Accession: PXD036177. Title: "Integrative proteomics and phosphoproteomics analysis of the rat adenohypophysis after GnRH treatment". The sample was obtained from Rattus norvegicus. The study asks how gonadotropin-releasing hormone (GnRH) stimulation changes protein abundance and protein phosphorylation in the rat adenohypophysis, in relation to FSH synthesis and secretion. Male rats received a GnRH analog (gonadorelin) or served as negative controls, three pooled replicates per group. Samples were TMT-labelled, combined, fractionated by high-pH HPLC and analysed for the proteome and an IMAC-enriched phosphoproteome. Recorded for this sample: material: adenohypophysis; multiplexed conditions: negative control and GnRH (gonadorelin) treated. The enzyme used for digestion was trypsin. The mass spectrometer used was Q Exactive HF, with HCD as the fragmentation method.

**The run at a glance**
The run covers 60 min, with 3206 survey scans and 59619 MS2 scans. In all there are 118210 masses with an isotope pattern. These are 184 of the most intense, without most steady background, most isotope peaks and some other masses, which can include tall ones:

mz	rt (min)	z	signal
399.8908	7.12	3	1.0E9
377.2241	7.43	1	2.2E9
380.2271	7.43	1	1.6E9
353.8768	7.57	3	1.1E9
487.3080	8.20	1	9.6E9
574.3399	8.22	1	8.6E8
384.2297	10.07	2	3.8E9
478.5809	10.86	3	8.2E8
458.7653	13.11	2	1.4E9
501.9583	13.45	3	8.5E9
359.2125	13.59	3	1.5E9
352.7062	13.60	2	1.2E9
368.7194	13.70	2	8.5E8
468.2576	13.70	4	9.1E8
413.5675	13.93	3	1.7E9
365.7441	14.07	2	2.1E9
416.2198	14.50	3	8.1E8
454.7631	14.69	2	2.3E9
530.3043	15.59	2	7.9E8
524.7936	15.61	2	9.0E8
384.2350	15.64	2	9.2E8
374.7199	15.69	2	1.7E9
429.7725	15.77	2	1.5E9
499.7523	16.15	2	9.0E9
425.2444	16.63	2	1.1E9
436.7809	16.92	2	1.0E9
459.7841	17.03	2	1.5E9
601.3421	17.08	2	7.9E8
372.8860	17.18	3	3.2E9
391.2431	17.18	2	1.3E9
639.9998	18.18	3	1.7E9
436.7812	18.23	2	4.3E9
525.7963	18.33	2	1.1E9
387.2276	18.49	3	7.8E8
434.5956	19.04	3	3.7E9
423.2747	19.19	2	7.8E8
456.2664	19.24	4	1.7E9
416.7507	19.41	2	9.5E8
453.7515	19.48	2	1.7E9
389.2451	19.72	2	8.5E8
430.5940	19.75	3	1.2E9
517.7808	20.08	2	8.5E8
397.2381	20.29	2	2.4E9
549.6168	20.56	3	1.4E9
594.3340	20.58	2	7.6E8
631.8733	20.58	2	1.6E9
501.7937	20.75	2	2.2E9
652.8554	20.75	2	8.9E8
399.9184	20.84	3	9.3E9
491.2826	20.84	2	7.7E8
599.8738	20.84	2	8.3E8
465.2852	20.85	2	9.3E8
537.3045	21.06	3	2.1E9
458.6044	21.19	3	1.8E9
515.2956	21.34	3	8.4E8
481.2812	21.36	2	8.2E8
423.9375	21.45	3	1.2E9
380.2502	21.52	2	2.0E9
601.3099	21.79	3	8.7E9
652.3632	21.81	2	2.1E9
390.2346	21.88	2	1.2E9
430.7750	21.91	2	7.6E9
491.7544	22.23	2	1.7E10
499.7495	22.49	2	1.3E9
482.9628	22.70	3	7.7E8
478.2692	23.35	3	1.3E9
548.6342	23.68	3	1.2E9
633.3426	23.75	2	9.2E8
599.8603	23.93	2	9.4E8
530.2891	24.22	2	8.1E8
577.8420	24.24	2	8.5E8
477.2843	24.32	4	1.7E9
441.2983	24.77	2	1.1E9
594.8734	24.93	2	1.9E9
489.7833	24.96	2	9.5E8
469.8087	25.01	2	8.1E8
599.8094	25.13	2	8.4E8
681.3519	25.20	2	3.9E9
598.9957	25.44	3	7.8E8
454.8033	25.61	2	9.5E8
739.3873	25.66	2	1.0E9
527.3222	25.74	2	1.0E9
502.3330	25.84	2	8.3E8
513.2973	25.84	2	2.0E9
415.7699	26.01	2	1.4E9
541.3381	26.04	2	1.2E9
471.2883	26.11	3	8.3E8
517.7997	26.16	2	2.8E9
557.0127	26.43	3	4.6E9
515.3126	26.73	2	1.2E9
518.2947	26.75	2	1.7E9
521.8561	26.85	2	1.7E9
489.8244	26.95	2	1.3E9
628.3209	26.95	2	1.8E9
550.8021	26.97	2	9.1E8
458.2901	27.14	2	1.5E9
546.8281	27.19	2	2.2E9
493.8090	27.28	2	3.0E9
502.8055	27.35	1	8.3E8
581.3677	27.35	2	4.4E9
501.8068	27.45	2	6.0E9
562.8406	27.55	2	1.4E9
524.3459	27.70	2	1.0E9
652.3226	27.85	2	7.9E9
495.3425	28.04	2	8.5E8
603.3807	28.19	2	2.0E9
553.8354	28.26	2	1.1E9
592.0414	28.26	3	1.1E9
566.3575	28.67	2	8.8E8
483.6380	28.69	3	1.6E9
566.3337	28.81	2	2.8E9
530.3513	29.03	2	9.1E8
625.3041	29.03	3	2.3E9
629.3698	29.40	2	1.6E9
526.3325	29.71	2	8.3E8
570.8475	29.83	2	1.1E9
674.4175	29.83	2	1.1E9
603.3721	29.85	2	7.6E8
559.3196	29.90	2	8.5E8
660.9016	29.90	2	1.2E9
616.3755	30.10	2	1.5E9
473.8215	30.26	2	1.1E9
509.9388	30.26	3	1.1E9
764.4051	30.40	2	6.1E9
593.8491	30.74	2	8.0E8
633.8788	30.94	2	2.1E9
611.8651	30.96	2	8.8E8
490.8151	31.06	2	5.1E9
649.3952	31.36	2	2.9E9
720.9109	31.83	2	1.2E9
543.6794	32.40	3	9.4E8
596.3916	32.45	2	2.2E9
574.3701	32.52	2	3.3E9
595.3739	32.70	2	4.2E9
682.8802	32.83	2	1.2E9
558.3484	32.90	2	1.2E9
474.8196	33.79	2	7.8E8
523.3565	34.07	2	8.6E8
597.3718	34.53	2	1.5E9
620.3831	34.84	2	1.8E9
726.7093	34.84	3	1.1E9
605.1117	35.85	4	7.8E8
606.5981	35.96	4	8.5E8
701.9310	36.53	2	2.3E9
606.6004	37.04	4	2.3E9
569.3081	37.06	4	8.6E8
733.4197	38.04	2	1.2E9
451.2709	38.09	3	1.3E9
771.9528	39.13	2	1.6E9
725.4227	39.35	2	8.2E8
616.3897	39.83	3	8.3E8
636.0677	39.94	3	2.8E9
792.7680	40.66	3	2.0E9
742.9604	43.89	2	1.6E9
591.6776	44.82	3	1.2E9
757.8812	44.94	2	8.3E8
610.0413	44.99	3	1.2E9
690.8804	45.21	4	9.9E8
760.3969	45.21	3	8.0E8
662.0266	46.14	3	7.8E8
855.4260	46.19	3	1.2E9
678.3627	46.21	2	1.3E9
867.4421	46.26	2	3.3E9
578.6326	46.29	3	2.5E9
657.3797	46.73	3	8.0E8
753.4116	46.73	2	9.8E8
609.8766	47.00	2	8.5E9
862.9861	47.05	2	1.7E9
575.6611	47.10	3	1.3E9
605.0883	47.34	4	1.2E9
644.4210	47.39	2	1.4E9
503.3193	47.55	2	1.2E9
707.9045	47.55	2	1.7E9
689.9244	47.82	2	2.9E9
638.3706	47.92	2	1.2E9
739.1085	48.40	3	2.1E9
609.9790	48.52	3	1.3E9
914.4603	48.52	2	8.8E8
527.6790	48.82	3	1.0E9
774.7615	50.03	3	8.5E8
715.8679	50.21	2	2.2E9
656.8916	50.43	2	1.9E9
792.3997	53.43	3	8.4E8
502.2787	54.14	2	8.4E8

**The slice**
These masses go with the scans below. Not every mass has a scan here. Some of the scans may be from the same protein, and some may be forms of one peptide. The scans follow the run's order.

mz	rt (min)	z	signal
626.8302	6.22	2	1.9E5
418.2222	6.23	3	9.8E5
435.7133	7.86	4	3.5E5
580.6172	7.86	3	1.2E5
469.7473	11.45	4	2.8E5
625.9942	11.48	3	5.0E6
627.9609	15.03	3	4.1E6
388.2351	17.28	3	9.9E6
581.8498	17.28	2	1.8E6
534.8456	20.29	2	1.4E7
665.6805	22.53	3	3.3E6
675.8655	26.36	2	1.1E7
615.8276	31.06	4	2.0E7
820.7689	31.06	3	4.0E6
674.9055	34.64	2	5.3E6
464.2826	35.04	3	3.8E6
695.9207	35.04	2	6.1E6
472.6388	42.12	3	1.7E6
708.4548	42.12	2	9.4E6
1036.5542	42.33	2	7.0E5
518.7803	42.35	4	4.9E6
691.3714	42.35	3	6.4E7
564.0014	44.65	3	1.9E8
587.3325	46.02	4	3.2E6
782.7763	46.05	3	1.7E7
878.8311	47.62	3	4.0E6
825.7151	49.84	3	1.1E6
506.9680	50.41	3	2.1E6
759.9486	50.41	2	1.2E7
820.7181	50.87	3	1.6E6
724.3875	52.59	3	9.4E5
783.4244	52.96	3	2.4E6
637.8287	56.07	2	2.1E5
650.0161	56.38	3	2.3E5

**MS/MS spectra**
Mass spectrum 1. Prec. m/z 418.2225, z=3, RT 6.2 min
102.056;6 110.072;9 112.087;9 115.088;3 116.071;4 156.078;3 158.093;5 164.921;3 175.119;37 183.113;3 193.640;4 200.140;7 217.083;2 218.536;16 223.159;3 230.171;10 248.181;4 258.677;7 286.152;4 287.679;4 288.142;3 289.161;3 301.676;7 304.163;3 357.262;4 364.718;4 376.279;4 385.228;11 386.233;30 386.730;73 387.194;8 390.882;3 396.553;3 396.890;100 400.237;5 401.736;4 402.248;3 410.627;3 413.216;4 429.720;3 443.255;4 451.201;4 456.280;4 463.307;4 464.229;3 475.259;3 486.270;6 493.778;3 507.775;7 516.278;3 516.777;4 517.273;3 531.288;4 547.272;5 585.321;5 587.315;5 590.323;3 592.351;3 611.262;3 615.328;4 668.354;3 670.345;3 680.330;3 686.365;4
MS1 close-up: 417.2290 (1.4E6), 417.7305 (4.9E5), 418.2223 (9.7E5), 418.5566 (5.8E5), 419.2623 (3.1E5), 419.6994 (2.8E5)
Proposed peptides:
1) [TMT6plex]-RSETVM[Oxidation]ER, probability 0.95
What each peak is:
ion	m/z
immonium E	102.056
immonium R-NH3	112.087
y1-NH3	158.093
y1	175.119
b1²⁺	193.640
whole tag	230.171
y2-H2O	286.152
b3²⁺	301.676
y2	304.163
precursor-CH4SO³⁺	396.890
b5²⁺	401.736
y3	451.201
b2-NH3	456.280
b6²⁺	475.259
y4-CH4SO	486.270
b3-NH3	585.321
y5-CH4SO	587.315
b4-NH3	686.365

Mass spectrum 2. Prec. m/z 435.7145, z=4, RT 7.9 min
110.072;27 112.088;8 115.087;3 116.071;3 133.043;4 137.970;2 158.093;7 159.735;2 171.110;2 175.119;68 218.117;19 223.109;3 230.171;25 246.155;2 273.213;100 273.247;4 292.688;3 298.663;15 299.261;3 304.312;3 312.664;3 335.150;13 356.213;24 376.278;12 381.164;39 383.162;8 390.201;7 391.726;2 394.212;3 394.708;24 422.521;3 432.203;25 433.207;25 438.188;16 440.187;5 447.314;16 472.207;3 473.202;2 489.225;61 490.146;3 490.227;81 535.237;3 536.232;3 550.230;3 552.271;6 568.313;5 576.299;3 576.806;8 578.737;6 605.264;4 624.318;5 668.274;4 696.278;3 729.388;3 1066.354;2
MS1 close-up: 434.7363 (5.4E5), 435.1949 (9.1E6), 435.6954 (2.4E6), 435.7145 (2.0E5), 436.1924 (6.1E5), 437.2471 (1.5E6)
Proposed peptides:
1) [TMT6plex]-C[Carbamidomethyl]PHC[Carbamidomethyl]GEEGHAK[TMT6plex], probability 0.90
What each peak is:
ion	m/z
immonium H	110.072
immonium C(cam)	133.043
whole tag	230.171
y3²⁺	292.688
b3²⁺	312.664
y1	376.278
b1	390.201
y2	447.314
b7²⁺	550.230
b8²⁺	578.737
b3	624.318

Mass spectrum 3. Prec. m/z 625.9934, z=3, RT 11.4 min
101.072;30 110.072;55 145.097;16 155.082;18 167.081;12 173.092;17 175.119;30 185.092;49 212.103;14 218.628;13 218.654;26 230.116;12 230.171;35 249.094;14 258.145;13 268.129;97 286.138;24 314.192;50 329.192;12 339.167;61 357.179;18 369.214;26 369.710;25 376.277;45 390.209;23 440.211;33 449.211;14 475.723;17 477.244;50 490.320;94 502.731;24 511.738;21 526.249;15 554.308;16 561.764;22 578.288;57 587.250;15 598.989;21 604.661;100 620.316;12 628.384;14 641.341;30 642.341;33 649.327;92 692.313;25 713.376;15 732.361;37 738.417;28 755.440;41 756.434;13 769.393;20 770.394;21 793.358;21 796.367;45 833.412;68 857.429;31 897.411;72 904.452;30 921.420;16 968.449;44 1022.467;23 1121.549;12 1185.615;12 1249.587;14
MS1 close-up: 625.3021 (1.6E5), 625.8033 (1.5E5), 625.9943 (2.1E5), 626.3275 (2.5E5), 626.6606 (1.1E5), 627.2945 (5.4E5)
Proposed peptides:
1) [TMT6plex]-GM[Oxidation]EETQTVQHNK[TMT6plex], probability 0.99
What each peak is:
ion	m/z
immonium Q	101.072
immonium H	110.072
whole tag	230.171
y3²⁺	314.192
y4-NH3²⁺	369.710
y1	376.277
y2	490.320
precursor-CH4SO³⁺	604.661
precursor-NH3³⁺	620.316
b4	692.313
y4-NH3	738.417
y4	755.440
b5	793.358
b6	921.420
b7	1022.467
b8	1121.549
b9	1249.587

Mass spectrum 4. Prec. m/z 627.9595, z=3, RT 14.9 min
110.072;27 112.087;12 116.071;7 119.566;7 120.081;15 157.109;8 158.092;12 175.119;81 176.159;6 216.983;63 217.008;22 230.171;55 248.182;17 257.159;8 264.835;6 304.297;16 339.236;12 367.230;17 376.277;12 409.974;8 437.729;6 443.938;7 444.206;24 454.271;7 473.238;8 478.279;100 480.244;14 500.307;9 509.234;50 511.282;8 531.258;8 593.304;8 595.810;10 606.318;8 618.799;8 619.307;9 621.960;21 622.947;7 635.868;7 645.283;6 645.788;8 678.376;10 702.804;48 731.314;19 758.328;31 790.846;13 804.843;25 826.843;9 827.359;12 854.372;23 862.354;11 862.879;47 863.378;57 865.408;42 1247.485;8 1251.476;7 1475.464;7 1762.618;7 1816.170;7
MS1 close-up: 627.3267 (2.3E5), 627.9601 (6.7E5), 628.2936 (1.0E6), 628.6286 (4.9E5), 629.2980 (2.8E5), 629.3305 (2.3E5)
Proposed peptides:
1) [TMT6plex]-HSGPNSADSANDGFVR and a sodium ion in place of a proton (+21.982 Da), position not fixed by the fragments, probability 0.90
What each peak is:
ion	m/z
immonium H	110.072
immonium R-NH3	112.087
immonium F	120.081
y1-H2O	157.109
y1-NH3	158.092
y1	175.119
whole tag	230.171
y2-NH3	257.159
a1	339.236
b1	367.230
y4	478.279
b8²⁺	509.234
b3	511.282
y5	593.304
precursor-H2O³⁺	621.960
b11²⁺	645.283
b11²⁺ M+1	645.788
b12²⁺	702.804
b13²⁺	731.314
y15²⁺	758.328
b14²⁺	804.843
b15²⁺	854.372
y8	865.408

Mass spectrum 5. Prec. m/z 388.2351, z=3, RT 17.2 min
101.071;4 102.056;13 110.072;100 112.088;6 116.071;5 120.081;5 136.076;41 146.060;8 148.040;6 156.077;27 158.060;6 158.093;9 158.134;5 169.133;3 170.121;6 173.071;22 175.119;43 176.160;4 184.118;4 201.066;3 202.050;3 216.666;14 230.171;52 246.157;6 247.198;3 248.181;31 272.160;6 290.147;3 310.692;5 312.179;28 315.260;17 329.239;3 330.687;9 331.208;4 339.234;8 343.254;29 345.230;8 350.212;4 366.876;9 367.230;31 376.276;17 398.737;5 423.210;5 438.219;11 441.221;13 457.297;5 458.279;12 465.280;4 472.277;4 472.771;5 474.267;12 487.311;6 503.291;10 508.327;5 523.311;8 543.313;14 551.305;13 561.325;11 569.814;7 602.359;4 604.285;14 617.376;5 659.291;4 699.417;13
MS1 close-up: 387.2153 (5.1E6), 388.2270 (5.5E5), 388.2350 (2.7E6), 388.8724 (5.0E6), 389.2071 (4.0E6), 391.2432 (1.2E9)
Proposed peptides:
1) [TMT6plex]-HPPVQLSR, probability 0.99
What each peak is:
ion	m/z
immonium Q	101.071
immonium H	110.072
immonium R-NH3	112.088
y1-NH3	158.093
y1	175.119
b1²⁺	184.118
whole tag	230.171
b3-H2O²⁺	272.160
a1	339.234
y6²⁺	350.212
b1	367.230
y7²⁺	398.737
y4	503.291
y5	602.359
y6	699.417

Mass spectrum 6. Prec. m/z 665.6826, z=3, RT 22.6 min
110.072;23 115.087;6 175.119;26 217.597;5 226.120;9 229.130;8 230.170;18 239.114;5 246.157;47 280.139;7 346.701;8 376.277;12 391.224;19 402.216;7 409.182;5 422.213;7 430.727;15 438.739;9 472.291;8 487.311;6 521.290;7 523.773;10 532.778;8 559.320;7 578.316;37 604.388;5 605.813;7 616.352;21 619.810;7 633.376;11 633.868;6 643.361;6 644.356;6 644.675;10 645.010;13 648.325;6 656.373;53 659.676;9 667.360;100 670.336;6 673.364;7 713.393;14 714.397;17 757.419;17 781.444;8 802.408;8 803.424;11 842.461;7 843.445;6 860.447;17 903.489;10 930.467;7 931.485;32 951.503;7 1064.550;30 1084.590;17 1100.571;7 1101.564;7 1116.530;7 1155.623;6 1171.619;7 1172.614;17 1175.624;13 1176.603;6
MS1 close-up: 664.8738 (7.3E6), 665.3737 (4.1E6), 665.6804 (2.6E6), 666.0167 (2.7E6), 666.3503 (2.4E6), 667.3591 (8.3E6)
Proposed peptides:
1) [TMT6plex]-GFSGPQGAP[Oxidation]GHTPIAEAR, probability 0.90
What each peak is:
ion	m/z
immonium H	110.072
y1	175.119
internal-PQ	226.120
y2-NH3	229.130
whole tag	230.170
internal-HT	239.114
y2	246.157
internal-P[Oxidation]GHT	409.182
y8-H2O²⁺	438.739
b3	521.290
y10-H2O²⁺	523.773
y10²⁺	532.778
y5	559.320
b4	578.316
b11²⁺	619.810
y6	656.373
precursor-H2O³⁺	659.676
b12²⁺	670.336
y7	757.419
b15-NH3²⁺	802.408
b6	803.424
b7	860.447
a8	903.489
b8	931.485
y9	951.503
y10	1064.550
b10	1101.564

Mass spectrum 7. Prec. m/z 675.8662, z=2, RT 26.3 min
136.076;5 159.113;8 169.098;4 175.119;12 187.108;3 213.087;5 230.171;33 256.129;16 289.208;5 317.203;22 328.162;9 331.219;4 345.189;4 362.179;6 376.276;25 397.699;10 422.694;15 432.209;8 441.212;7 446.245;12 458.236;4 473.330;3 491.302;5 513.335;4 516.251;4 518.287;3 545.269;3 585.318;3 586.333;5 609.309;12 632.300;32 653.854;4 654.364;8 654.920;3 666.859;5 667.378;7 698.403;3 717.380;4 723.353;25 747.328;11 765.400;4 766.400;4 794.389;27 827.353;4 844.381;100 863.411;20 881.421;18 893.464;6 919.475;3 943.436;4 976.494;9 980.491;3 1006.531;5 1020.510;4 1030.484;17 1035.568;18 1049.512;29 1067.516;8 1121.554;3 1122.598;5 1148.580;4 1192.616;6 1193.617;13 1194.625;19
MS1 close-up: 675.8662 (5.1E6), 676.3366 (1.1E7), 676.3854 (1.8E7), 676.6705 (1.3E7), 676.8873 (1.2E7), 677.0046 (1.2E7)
Proposed peptides:
1) [TMT6plex]-TTFGEAGLP[Oxidation]GR, probability 0.40
What each peak is:
ion	m/z
y1	175.119
whole tag	230.171
y3-NH3	328.162
b1	331.219
y3	345.189
y6	586.333
precursor-H2O²⁺	666.859
b5	765.400
b7	893.464
y9	919.475
y10	1020.510

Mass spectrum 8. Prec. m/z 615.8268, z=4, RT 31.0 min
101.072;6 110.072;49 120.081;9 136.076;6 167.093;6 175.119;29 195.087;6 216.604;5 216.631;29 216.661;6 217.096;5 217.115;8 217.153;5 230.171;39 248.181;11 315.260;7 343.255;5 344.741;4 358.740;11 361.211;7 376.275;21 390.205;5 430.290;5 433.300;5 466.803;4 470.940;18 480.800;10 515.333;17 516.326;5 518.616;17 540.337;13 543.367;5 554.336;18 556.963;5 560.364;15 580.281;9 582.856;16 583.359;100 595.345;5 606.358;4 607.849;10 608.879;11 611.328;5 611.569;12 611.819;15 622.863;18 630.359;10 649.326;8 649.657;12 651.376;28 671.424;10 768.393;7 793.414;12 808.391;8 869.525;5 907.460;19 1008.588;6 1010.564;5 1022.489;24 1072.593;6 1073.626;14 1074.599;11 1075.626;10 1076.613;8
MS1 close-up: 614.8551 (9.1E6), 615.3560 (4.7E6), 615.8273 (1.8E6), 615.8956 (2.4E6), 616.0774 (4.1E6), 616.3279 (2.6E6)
Proposed peptides:
1) [TMT6plex]-K[TMT6plex]EPFFHGHDNYDQLVR, probability 0.99
What each peak is:
ion	m/z
immonium Q	101.072
immonium H	110.072
immonium F	120.081
immonium Y	136.076
y1	175.119
whole tag	230.171
b2²⁺	358.740
b4²⁺	480.800
y4	515.333
b9³⁺	518.616
b5²⁺	554.336
y9²⁺	580.281
precursor-H2O⁴⁺	611.328
precursor-NH3⁴⁺	611.569
precursor-NH3⁴⁺ M+1	611.819
b6²⁺	622.863
y5	630.359
b12³⁺	649.326
b12³⁺ M+1	649.657
b7²⁺	651.376
y6	793.414
y7	907.460
y8	1022.489

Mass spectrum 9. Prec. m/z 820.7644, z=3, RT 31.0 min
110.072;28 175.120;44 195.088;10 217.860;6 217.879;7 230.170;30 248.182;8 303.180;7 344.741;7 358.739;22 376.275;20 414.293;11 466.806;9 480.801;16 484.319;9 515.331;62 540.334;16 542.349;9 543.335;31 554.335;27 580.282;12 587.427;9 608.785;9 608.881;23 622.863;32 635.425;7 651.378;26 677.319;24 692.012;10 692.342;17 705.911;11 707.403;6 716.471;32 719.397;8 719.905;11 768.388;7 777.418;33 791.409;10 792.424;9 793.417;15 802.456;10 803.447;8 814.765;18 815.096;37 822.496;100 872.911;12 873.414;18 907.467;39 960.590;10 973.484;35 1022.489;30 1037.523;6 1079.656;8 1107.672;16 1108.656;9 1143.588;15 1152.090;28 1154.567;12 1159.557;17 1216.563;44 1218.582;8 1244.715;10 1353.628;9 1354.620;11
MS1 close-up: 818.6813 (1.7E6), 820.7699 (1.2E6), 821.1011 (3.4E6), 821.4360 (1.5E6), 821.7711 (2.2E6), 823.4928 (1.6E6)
The same neutral mass as scan 8, in a different charge state and at about the same time. Recurring here: that scan's b6²⁺, b7²⁺, y1, y4, y6, y7, y8 and y9²⁺.
Proposed peptides:
1) [TMT6plex]-K[TMT6plex]EPFFHGHDNYDQLVR, probability 0.99
What each peak is:
ion	m/z
immonium H	110.072
y1	175.120
internal-HG	195.088
whole tag	230.170
b2²⁺	358.739
b4²⁺	480.801
y4	515.331
b5²⁺	554.335
y9²⁺	580.282
b1	587.427
y10²⁺	608.785
b6²⁺	622.863
b7²⁺	651.378
y11²⁺	677.319
b2	716.471
b8²⁺	719.905
b9²⁺	777.418
y6	793.417
precursor-H2O³⁺	814.765
precursor-NH3³⁺	815.096
y14²⁺	872.911
y14²⁺ M+1	873.414
y7	907.467
b4	960.590
b12²⁺	973.484
y8	1022.489
b13²⁺	1037.523
b5	1107.672
b15²⁺	1143.588
y9	1159.557
y10	1216.563
b6	1244.715
y11	1353.628
y11 M+1	1354.620

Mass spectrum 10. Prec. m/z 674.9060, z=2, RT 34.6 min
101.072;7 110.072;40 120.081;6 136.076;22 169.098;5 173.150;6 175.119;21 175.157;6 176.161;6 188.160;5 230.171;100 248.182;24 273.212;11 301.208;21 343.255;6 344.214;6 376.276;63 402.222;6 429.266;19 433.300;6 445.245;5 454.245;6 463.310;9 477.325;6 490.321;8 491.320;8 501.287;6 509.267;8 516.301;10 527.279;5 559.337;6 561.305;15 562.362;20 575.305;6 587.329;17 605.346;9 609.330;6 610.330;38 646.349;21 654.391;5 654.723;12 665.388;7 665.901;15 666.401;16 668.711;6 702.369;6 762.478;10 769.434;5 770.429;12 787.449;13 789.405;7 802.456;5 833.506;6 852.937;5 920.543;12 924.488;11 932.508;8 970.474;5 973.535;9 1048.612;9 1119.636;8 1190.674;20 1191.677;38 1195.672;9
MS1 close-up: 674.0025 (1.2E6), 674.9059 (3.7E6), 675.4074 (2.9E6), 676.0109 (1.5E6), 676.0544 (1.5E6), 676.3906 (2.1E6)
Proposed peptides:
1) [TMT6plex]-AQSASLWK[TMT6plex], probability 0.99
What each peak is:
ion	m/z
immonium Q	101.072
whole tag	230.171
a1	273.212
b1	301.208
y1	376.276
b2	429.266
b3	516.301
y2	562.362
b4	587.329
precursor-H2O²⁺	665.901
precursor-NH3²⁺	666.401
y4	762.478
b6-H2O	769.434
b6-NH3	770.429
b6	787.449
y5	833.506
y6	920.543
b7	973.535
y7	1048.612

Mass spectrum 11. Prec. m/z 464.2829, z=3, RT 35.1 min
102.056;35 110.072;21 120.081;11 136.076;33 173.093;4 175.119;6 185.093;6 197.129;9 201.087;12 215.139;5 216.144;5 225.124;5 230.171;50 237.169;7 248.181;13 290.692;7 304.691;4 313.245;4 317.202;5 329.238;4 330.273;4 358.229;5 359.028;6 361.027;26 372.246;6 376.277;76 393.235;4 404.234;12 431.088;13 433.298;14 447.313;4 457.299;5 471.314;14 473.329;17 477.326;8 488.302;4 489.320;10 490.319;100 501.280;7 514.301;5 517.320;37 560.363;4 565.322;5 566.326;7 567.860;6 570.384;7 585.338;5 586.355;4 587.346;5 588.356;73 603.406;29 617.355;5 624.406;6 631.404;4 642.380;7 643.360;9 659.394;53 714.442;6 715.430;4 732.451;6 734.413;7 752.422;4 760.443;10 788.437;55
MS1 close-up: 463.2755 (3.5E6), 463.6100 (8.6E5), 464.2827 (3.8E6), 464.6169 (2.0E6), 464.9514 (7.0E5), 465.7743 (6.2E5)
Proposed peptides:
1) [TMT6plex]-SSLAAELNK[TMT6plex], probability 0.99
What each peak is:
ion	m/z
immonium E	102.056
internal-AE-CO	173.093
internal-AE	201.087
whole tag	230.171
b1	317.202
y1	376.277
b2	404.234
a3	489.320
y2	490.319
b3	517.320
a4	560.363
b4	588.356
y3	603.406
a5	631.404
b5	659.394
y4-H2O	714.442
y4	732.451
a6	760.443
b6	788.437

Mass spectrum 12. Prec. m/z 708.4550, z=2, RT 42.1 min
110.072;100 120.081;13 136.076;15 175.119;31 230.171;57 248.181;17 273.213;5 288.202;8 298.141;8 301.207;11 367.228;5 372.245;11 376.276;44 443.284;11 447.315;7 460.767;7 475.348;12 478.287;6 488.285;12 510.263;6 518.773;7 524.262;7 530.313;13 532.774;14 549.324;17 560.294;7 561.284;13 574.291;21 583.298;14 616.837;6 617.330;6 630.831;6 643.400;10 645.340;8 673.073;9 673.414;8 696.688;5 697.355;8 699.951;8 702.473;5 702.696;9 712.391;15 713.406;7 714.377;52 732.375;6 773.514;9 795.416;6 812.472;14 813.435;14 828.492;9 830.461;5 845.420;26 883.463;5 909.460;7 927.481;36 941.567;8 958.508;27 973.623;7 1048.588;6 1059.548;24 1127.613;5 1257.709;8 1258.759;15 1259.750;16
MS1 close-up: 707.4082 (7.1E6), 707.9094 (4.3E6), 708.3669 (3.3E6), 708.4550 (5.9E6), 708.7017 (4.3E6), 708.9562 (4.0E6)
Proposed peptides:
1) [TMT6plex]-AAASIANIVK[TMT6plex], probability 0.99
What each peak is:
ion	m/z
whole tag	230.171
a1	273.213
b1	301.207
b2	372.245
y1	376.276
b3	443.284
y2	475.348
b4	530.313
b5	643.400
precursor-NH3²⁺	699.951
y4	702.473
y5	773.514
b7	828.492
b8	941.567
y7	973.623

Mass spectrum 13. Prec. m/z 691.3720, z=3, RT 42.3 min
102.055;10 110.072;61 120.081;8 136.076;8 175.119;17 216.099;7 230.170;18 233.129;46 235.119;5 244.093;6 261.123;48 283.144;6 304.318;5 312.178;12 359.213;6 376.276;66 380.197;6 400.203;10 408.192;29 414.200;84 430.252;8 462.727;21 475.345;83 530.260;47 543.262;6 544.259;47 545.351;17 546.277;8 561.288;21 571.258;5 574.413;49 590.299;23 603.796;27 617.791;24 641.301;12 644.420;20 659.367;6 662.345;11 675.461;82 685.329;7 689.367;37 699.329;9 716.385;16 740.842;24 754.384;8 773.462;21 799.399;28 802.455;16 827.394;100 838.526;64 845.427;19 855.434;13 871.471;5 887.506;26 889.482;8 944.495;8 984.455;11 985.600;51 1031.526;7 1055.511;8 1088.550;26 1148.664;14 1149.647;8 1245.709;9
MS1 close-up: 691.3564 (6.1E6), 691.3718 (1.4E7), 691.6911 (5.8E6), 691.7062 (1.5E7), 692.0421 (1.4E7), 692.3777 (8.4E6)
Proposed peptides:
1) [TMT6plex]-EAMEHPYFYTVVK[TMT6plex], probability 0.99
What each peak is:
ion	m/z
immonium E	102.055
immonium H	110.072
immonium F	120.081
immonium Y	136.076
whole tag	230.170
internal-PY-CO	233.129
internal-HP	235.119
internal-PY	261.123
b1	359.213
y1	376.276
internal-PYF	408.192
b5²⁺	414.200
b2	430.252
b6²⁺	462.727
y2	475.345
b7²⁺	544.259
b3	561.288
internal-PYFY	571.258
y3	574.413
b8²⁺	617.791
y4	675.461
b9²⁺	699.329
b10-H2O²⁺	740.842
a5	799.399
b5	827.394
y5	838.526
y6	985.600
y7	1148.664
y8	1245.709
Likely also present: [TMT6plex]-GTSDVLSQAETLAEEHR (3+), giving y1 175.119, y2 312.178, b4 590.299, y5 641.301, b5 689.367, y6 754.384, b6 802.455, y7 855.434, b7 889.482, y9 1055.511

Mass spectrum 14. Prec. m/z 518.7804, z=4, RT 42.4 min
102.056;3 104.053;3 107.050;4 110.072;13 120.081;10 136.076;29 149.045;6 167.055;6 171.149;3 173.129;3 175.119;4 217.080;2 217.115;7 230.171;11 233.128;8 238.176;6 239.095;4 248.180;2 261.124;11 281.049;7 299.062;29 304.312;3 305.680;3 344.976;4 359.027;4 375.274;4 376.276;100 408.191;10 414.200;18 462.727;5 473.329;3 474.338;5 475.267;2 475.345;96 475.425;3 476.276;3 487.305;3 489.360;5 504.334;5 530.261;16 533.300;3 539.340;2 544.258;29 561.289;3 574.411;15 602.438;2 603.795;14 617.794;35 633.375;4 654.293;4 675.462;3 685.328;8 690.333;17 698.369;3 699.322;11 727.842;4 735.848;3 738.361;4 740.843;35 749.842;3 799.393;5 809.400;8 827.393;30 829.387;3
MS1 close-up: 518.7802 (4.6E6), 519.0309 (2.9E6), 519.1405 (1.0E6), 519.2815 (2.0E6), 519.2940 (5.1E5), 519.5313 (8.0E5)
Same neutral mass as scan 13, at another charge and at about the same time. Shared peaks include scan 13's b6²⁺, b7²⁺, b8²⁺, b9²⁺, y1, y2, y3 and y4.
Proposed peptides:
1) [TMT6plex]-EAMEHPYFYTVVK[TMT6plex], probability 0.99
What each peak is:
ion	m/z
immonium E	102.056
immonium M	104.053
immonium H	110.072
immonium F	120.081
immonium Y	136.076
whole tag	230.171
internal-PY-CO	233.128
y2²⁺	238.176
internal-PY	261.124
y1	376.276
internal-PYF	408.191
b5²⁺	414.200
b6²⁺	462.727
y2	475.345
a3	533.300
b7²⁺	544.258
b3	561.289
y3	574.411
b8²⁺	617.794
y4	675.462
b4	690.333
b9²⁺	699.322
b10-H2O²⁺	740.843
b10²⁺	749.842
a5	799.393
b5	827.393

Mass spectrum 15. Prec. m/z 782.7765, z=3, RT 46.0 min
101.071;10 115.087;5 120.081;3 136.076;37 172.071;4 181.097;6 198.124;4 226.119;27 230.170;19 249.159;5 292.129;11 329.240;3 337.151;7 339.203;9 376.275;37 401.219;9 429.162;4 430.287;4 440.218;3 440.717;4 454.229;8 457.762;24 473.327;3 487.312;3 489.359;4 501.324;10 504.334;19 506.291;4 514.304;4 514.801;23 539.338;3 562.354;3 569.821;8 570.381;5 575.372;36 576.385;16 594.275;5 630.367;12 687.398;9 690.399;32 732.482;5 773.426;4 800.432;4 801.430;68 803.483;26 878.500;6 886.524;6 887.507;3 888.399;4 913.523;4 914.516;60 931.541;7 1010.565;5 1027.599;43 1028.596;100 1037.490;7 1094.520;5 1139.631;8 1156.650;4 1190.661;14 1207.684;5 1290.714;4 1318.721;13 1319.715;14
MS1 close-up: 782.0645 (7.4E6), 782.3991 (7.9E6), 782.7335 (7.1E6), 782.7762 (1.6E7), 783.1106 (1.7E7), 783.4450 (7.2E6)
Proposed peptides:
1) [TMT6plex]-SLAEGNLLYQPQLDAQK[TMT6plex], probability 0.99
What each peak is:
ion	m/z
immonium Q	101.071
immonium Y	136.076
internal-GN	172.071
internal-QP-CO	198.124
internal-QP	226.119
whole tag	230.170
internal-YQ	292.129
internal-PQL	339.203
y1	376.275
b2	430.287
internal-PQLD	454.229
y6-NH3²⁺	457.762
a3	473.327
y2-NH3	487.312
b3	501.324
y2	504.334
y7-NH3²⁺	506.291
y7²⁺	514.801
y8-H2O²⁺	569.821
y3	575.372
b4	630.367
y4	690.399
b6	801.430
y5	803.483
a7	886.524
y6-H2O	913.523
b7	914.516
y6	931.541
b8-NH3	1010.565
b8	1027.599
y7	1028.596
y8-NH3	1139.631
y8	1156.650
b9	1190.661
b10	1318.721
y9	1319.715

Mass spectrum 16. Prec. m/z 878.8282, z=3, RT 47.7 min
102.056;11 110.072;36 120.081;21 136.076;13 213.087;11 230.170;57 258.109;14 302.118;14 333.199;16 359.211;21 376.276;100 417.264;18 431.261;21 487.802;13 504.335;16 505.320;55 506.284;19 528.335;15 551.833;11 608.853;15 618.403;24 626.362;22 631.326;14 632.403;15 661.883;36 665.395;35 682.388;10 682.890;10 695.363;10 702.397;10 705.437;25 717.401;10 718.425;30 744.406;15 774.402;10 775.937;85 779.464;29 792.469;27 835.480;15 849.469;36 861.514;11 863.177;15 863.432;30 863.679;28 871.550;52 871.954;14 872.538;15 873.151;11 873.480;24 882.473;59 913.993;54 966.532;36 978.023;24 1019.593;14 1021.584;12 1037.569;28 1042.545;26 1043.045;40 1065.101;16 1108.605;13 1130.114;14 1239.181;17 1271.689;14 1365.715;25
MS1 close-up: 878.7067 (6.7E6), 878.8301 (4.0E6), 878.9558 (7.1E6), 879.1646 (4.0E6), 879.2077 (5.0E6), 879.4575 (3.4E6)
Proposed peptides:
1) [TMT6plex]-NLAHPVIQNFSYEIFQQK[TMT6plex], probability 0.90
What each peak is:
ion	m/z
immonium E	102.056
immonium H	110.072
immonium F	120.081
immonium Y	136.076
whole tag	230.170
b4²⁺	333.199
y1	376.276
b6²⁺	431.261
b7²⁺	487.802
y2	504.335
b3	528.335
b8²⁺	551.833
b9²⁺	608.853
b4	665.395
b10²⁺	682.388
b10²⁺ M+1	682.890
y4	779.464
b6	861.514
b13²⁺	871.954
precursor-NH3³⁺	873.151
precursor-NH3³⁺ M+1	873.480
y6	1021.584
y8	1271.689
Likely also present: [TMT6plex]-EK[TMT6plex]LC[Carbamidomethyl]YVALDFEQEM[Oxidation]ATAASSSSLEK[TMT6plex] (4+), giving y2 505.320, y3 618.403, y4 705.437, y5 792.469, y7 966.532, y8 1037.569, y9 1108.605

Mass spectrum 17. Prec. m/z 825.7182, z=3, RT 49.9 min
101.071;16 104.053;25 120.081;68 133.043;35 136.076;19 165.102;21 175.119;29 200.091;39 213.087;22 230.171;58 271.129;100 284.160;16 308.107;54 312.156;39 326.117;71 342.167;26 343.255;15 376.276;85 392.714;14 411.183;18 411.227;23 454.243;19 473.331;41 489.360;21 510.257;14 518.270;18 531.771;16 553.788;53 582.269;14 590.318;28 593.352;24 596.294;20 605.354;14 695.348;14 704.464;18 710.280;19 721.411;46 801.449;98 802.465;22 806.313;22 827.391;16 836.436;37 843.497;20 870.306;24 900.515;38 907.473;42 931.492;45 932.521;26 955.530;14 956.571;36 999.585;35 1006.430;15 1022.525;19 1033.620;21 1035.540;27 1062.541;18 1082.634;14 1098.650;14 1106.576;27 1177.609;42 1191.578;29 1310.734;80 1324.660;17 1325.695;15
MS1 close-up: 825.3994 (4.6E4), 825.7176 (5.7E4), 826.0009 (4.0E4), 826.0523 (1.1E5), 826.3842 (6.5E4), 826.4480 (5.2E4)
Proposed peptides:
1) [TMT6plex]-IC[Carbamidomethyl]SPPFMELTSLC[Carbamidomethyl]GDDTM[Oxidation]R, probability 0.90
What each peak is:
ion	m/z
immonium M	104.053
immonium F	120.081
immonium C(cam)	133.043
y1	175.119
whole tag	230.171
b1	343.255
b3	590.318
y6	710.280
y7-CH4SO	806.313
y7	870.306
b6	931.492
y9-CH4SO	1006.430
b7	1062.541
b8	1191.578

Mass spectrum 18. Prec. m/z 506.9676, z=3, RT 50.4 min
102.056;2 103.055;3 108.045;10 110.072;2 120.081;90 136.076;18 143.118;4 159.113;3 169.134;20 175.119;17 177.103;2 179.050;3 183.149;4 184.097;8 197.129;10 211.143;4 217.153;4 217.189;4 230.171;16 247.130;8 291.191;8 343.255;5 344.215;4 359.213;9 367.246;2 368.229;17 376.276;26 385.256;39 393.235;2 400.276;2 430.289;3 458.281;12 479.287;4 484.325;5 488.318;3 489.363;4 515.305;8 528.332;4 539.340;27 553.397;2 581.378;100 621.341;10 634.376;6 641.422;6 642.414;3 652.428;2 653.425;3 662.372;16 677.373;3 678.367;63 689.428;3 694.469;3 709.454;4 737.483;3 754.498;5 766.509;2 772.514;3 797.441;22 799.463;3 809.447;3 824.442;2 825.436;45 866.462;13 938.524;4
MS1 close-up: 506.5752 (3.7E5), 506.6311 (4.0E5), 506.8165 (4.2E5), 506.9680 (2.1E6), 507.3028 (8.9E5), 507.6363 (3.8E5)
Proposed peptides:
1) [TMT6plex]-EVYGFLPVPLR, probability 0.99
What each peak is:
ion	m/z
immonium E	102.056
immonium F	120.081
immonium Y	136.076
internal-PV-CO	169.134
y1	175.119
internal-LP-CO	183.149
internal-PV	197.129
internal-LP	211.143
whole tag	230.171
y5²⁺	291.191
b1	359.213
y3-H2O	367.246
y3-NH3	368.229
y3	385.256
a2	430.289
b2	458.281
y4	484.325
y5	581.378
b3	621.341
b4	678.367
a5	797.441
b5	825.436
b6	938.524

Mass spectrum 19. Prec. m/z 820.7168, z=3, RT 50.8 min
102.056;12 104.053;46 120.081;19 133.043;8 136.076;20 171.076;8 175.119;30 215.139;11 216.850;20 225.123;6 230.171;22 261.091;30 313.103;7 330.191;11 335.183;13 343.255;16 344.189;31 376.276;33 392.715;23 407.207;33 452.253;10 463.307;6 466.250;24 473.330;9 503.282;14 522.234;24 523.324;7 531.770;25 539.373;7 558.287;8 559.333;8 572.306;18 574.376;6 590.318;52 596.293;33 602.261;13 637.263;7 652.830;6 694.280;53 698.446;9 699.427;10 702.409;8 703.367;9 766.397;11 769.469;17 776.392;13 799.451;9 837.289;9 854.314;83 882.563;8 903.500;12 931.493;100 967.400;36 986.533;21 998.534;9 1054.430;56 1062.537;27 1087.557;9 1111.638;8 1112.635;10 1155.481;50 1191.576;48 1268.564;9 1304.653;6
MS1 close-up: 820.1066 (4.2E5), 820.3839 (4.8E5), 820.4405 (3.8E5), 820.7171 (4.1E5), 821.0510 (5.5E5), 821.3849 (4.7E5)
Proposed peptides:
1) [TMT6plex]-IC[Carbamidomethyl]SPPFMELTSLC[Carbamidomethyl]GDDTMR with an M+1 precursor, probability 0.99
What each peak is:
ion	m/z
immonium E	102.056
immonium M	104.053
immonium F	120.081
immonium C(cam)	133.043
y1	175.119
internal-LT	215.139
whole tag	230.171
internal-ME	261.091
b1	343.255
y3	407.207
b2	503.282
y4	522.234
b3-H2O	572.306
b3	590.318
internal-PPFME	602.261
y5	637.263
y6	694.280
y7-NH3	837.289
y7	854.314
a6	903.500
b6	931.493
y8	967.400
y9	1054.430
b7	1062.537
y10	1155.481
b8	1191.576
y11	1268.564
b9	1304.653

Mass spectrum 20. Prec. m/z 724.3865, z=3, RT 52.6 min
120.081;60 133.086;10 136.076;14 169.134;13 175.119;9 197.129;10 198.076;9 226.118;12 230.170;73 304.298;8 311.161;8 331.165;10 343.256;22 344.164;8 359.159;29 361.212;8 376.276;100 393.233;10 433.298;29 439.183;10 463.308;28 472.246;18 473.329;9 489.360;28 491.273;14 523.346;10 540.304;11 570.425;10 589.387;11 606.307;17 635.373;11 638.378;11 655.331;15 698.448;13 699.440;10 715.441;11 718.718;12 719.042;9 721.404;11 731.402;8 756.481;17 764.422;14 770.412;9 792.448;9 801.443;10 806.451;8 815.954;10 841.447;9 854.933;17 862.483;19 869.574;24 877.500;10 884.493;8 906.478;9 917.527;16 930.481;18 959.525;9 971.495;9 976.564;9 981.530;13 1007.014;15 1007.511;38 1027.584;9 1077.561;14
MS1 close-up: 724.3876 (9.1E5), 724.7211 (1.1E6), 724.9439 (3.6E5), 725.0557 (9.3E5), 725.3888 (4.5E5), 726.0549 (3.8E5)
Proposed peptides:
1) [TMT6plex]-M[Oxidation]LPVDEFLPVM[Oxidation]FDK[TMT6plex], probability 0.90
What each peak is:
ion	m/z
immonium F	120.081
whole tag	230.170
internal-PVM[Oxidation]	344.164
y1	376.276
y6²⁺	491.273
b3-CH4SO	523.346
y3	638.378
precursor-NH3³⁺	718.718
b5	801.443
y12²⁺	841.447
y5	884.493
b6	930.481
y6	981.530
b7	1077.561

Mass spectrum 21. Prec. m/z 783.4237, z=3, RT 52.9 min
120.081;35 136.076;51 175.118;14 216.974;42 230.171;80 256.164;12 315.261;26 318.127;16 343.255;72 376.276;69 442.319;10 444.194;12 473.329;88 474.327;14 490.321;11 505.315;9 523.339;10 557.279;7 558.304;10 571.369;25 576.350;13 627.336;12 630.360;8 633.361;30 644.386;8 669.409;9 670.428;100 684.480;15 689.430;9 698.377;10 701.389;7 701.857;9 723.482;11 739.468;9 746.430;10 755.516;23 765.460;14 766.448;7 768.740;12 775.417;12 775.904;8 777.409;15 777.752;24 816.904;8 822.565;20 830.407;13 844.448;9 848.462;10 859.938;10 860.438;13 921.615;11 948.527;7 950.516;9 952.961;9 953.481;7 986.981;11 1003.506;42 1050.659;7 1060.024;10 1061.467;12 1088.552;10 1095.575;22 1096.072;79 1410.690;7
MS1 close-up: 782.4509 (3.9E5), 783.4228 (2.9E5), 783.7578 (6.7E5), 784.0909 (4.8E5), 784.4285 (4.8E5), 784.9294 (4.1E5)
Proposed peptides:
1) [TMT6plex]-ITGEAFVQFASQELAEK[TMT6plex] and a sodium ion in place of a proton (+21.982 Da), position not fixed by the fragments, probability 0.40
What each peak is:
ion	m/z
immonium F	120.081
a1	315.261
b1	343.255
y1	376.276
a3	473.329
y2	505.315
y3	576.350
b4	630.360
y4	689.430
b5	701.389
precursor-H2O³⁺	777.409
precursor-NH3³⁺	777.752
b6	848.462
y13²⁺	859.938
y13²⁺ M+1	860.438
y6-H2O	950.516
y15²⁺	952.961
y16²⁺	1003.506

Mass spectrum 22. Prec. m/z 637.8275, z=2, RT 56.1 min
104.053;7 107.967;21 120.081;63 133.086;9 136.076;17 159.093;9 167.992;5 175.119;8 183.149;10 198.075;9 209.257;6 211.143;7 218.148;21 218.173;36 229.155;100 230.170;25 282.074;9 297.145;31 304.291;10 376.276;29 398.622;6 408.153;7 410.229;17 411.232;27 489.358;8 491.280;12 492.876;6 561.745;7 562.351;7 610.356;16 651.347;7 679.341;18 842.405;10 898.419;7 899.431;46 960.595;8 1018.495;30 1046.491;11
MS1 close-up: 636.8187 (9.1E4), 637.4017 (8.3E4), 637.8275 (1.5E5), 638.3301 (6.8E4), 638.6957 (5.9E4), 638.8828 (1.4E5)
Proposed peptides: no reliable match

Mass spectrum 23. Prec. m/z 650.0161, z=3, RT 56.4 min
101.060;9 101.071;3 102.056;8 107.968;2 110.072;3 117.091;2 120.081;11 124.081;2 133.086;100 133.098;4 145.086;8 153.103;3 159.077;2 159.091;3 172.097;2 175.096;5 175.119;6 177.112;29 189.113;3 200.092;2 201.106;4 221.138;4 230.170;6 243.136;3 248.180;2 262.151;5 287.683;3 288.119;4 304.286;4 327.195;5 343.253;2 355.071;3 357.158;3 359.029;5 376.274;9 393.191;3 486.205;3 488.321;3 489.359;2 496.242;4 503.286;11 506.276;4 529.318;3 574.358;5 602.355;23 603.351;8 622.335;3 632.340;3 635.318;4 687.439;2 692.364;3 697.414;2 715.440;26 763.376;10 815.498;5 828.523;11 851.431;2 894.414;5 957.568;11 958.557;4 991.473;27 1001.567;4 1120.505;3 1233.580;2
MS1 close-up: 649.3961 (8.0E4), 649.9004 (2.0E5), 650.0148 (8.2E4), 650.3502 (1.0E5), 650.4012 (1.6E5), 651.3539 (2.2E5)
Proposed peptides:
1) [TMT6plex]-LC[Carbamidomethyl]VILEPMQELMSR, probability 0.99
What each peak is:
ion	m/z
immonium Q	101.071
immonium E	102.056
y1	175.119
whole tag	230.170
y2	262.151
b1	343.253
internal-PMQ	357.158
y3	393.191
internal-EPMQ	486.205
y8²⁺	496.242
b2	503.286
y4	506.276
a3	574.358
b3	602.355
y5	635.318
a4	687.439
b4	715.440
y6	763.376
b5	828.523
y7	894.414
b6	957.568
y8	991.473
y9	1120.505
y10	1233.580

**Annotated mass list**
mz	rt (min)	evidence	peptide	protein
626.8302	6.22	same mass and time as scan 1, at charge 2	[TMT6plex]-RSETVM[Oxidation]ER	Zcchc18
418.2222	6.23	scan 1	[TMT6plex]-RSETVM[Oxidation]ER	Zcchc18
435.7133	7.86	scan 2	[TMT6plex]-C[Carbamidomethyl]PHC[Carbamidomethyl]GEEGHAK[TMT6plex]	Zcchc18
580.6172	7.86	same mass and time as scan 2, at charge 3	[TMT6plex]-C[Carbamidomethyl]PHC[Carbamidomethyl]GEEGHAK[TMT6plex]	Zcchc18
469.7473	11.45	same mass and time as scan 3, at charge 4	[TMT6plex]-GM[Oxidation]EETQTVQHNK[TMT6plex]	Vps37b
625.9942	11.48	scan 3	[TMT6plex]-GM[Oxidation]EETQTVQHNK[TMT6plex]	Vps37b
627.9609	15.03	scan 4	[TMT6plex]-HSGPNSADSANDGFVR with a sodium ion in place of a proton (+21.982 Da) (unlocalised)	Hnrnpf
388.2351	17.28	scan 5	[TMT6plex]-HPPVQLSR	Colgalt1
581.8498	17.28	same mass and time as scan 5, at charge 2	[TMT6plex]-HPPVQLSR	Colgalt1
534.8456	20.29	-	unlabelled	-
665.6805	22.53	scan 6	[TMT6plex]-GFSGPQGAP[Oxidation]GHTPIAEAR	Col4a6
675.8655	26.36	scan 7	[TMT6plex]-TTFGEAGLP[Oxidation]GR (only a guess)	Col4a6, if the peptide is right
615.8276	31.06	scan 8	[TMT6plex]-K[TMT6plex]EPFFHGHDNYDQLVR	Csnk2a1
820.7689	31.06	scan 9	[TMT6plex]-K[TMT6plex]EPFFHGHDNYDQLVR	Csnk2a1
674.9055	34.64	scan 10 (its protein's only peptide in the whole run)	[TMT6plex]-AQSASLWK[TMT6plex]	Ints9 (rests on one peptide)
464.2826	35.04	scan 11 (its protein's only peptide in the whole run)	[TMT6plex]-SSLAAELNK[TMT6plex]	Cdk13 (rests on one peptide)
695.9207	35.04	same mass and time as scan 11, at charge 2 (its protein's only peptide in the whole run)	[TMT6plex]-SSLAAELNK[TMT6plex]	Cdk13 (rests on one peptide)
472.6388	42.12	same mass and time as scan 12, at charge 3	[TMT6plex]-AAASIANIVK[TMT6plex]	Tcp1
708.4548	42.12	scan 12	[TMT6plex]-AAASIANIVK[TMT6plex]	Tcp1
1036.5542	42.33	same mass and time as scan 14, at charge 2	[TMT6plex]-EAMEHPYFYTVVK[TMT6plex]	Csnk2a1
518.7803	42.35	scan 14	[TMT6plex]-EAMEHPYFYTVVK[TMT6plex]	Csnk2a1
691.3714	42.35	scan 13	[TMT6plex]-EAMEHPYFYTVVK[TMT6plex]	Csnk2a1
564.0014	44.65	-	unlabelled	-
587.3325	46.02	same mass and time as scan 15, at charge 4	[TMT6plex]-SLAEGNLLYQPQLDAQK[TMT6plex]	Vps37b
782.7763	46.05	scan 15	[TMT6plex]-SLAEGNLLYQPQLDAQK[TMT6plex]	Vps37b
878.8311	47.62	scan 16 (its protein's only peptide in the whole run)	[TMT6plex]-NLAHPVIQNFSYEIFQQK[TMT6plex]	Terf2 (rests on one peptide)
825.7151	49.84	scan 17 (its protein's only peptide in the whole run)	[TMT6plex]-IC[Carbamidomethyl]SPPFMELTSLC[Carbamidomethyl]GDDTM[Oxidation]R	Itpk1 (rests on one peptide)
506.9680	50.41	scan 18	[TMT6plex]-EVYGFLPVPLR	Colgalt1
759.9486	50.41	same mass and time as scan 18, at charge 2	[TMT6plex]-EVYGFLPVPLR	Colgalt1
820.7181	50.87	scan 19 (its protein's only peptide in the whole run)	[TMT6plex]-IC[Carbamidomethyl]SPPFMELTSLC[Carbamidomethyl]GDDTMR with an M+1 precursor	Itpk1 (rests on one peptide)
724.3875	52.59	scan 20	[TMT6plex]-M[Oxidation]LPVDEFLPVM[Oxidation]FDK[TMT6plex]	Colgalt1
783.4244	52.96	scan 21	[TMT6plex]-ITGEAFVQFASQELAEK[TMT6plex] + a sodium ion in place of a proton (+21.982 Da) (site open) (only a guess)	Hnrnpf, if the peptide is right
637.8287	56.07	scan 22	unlabelled	-
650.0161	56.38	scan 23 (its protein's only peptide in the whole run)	[TMT6plex]-LC[Carbamidomethyl]VILEPMQELMSR	Ldb1 (rests on one peptide)

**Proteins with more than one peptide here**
- Scans 1 and 2: 2 peptides of RCG56860, isoform CRA_a (Zcchc18, A6KNV0). These scans cover residues 280-287 and 393-403 of its 438 residues.
- Scans 3 and 15: 2 peptides of VPS37B subunit of ESCRT-I (Vps37b, D3ZU64). These scans cover residues 34-45 and 54-70 of its 285 residues.
- Scans 5, 18 and 20: 3 peptides of procollagen galactosyltransferase (Colgalt1, A6K9X0). These scans cover residues 281-291, 314-321 and 513-526 of its 617 residues.
- Scans 8, 9, 13 and 14: 2 peptides of Casein kinase II subunit alpha (Csnk2a1, P19139). These scans cover residues 229-244 and 317-329 of its 391 residues.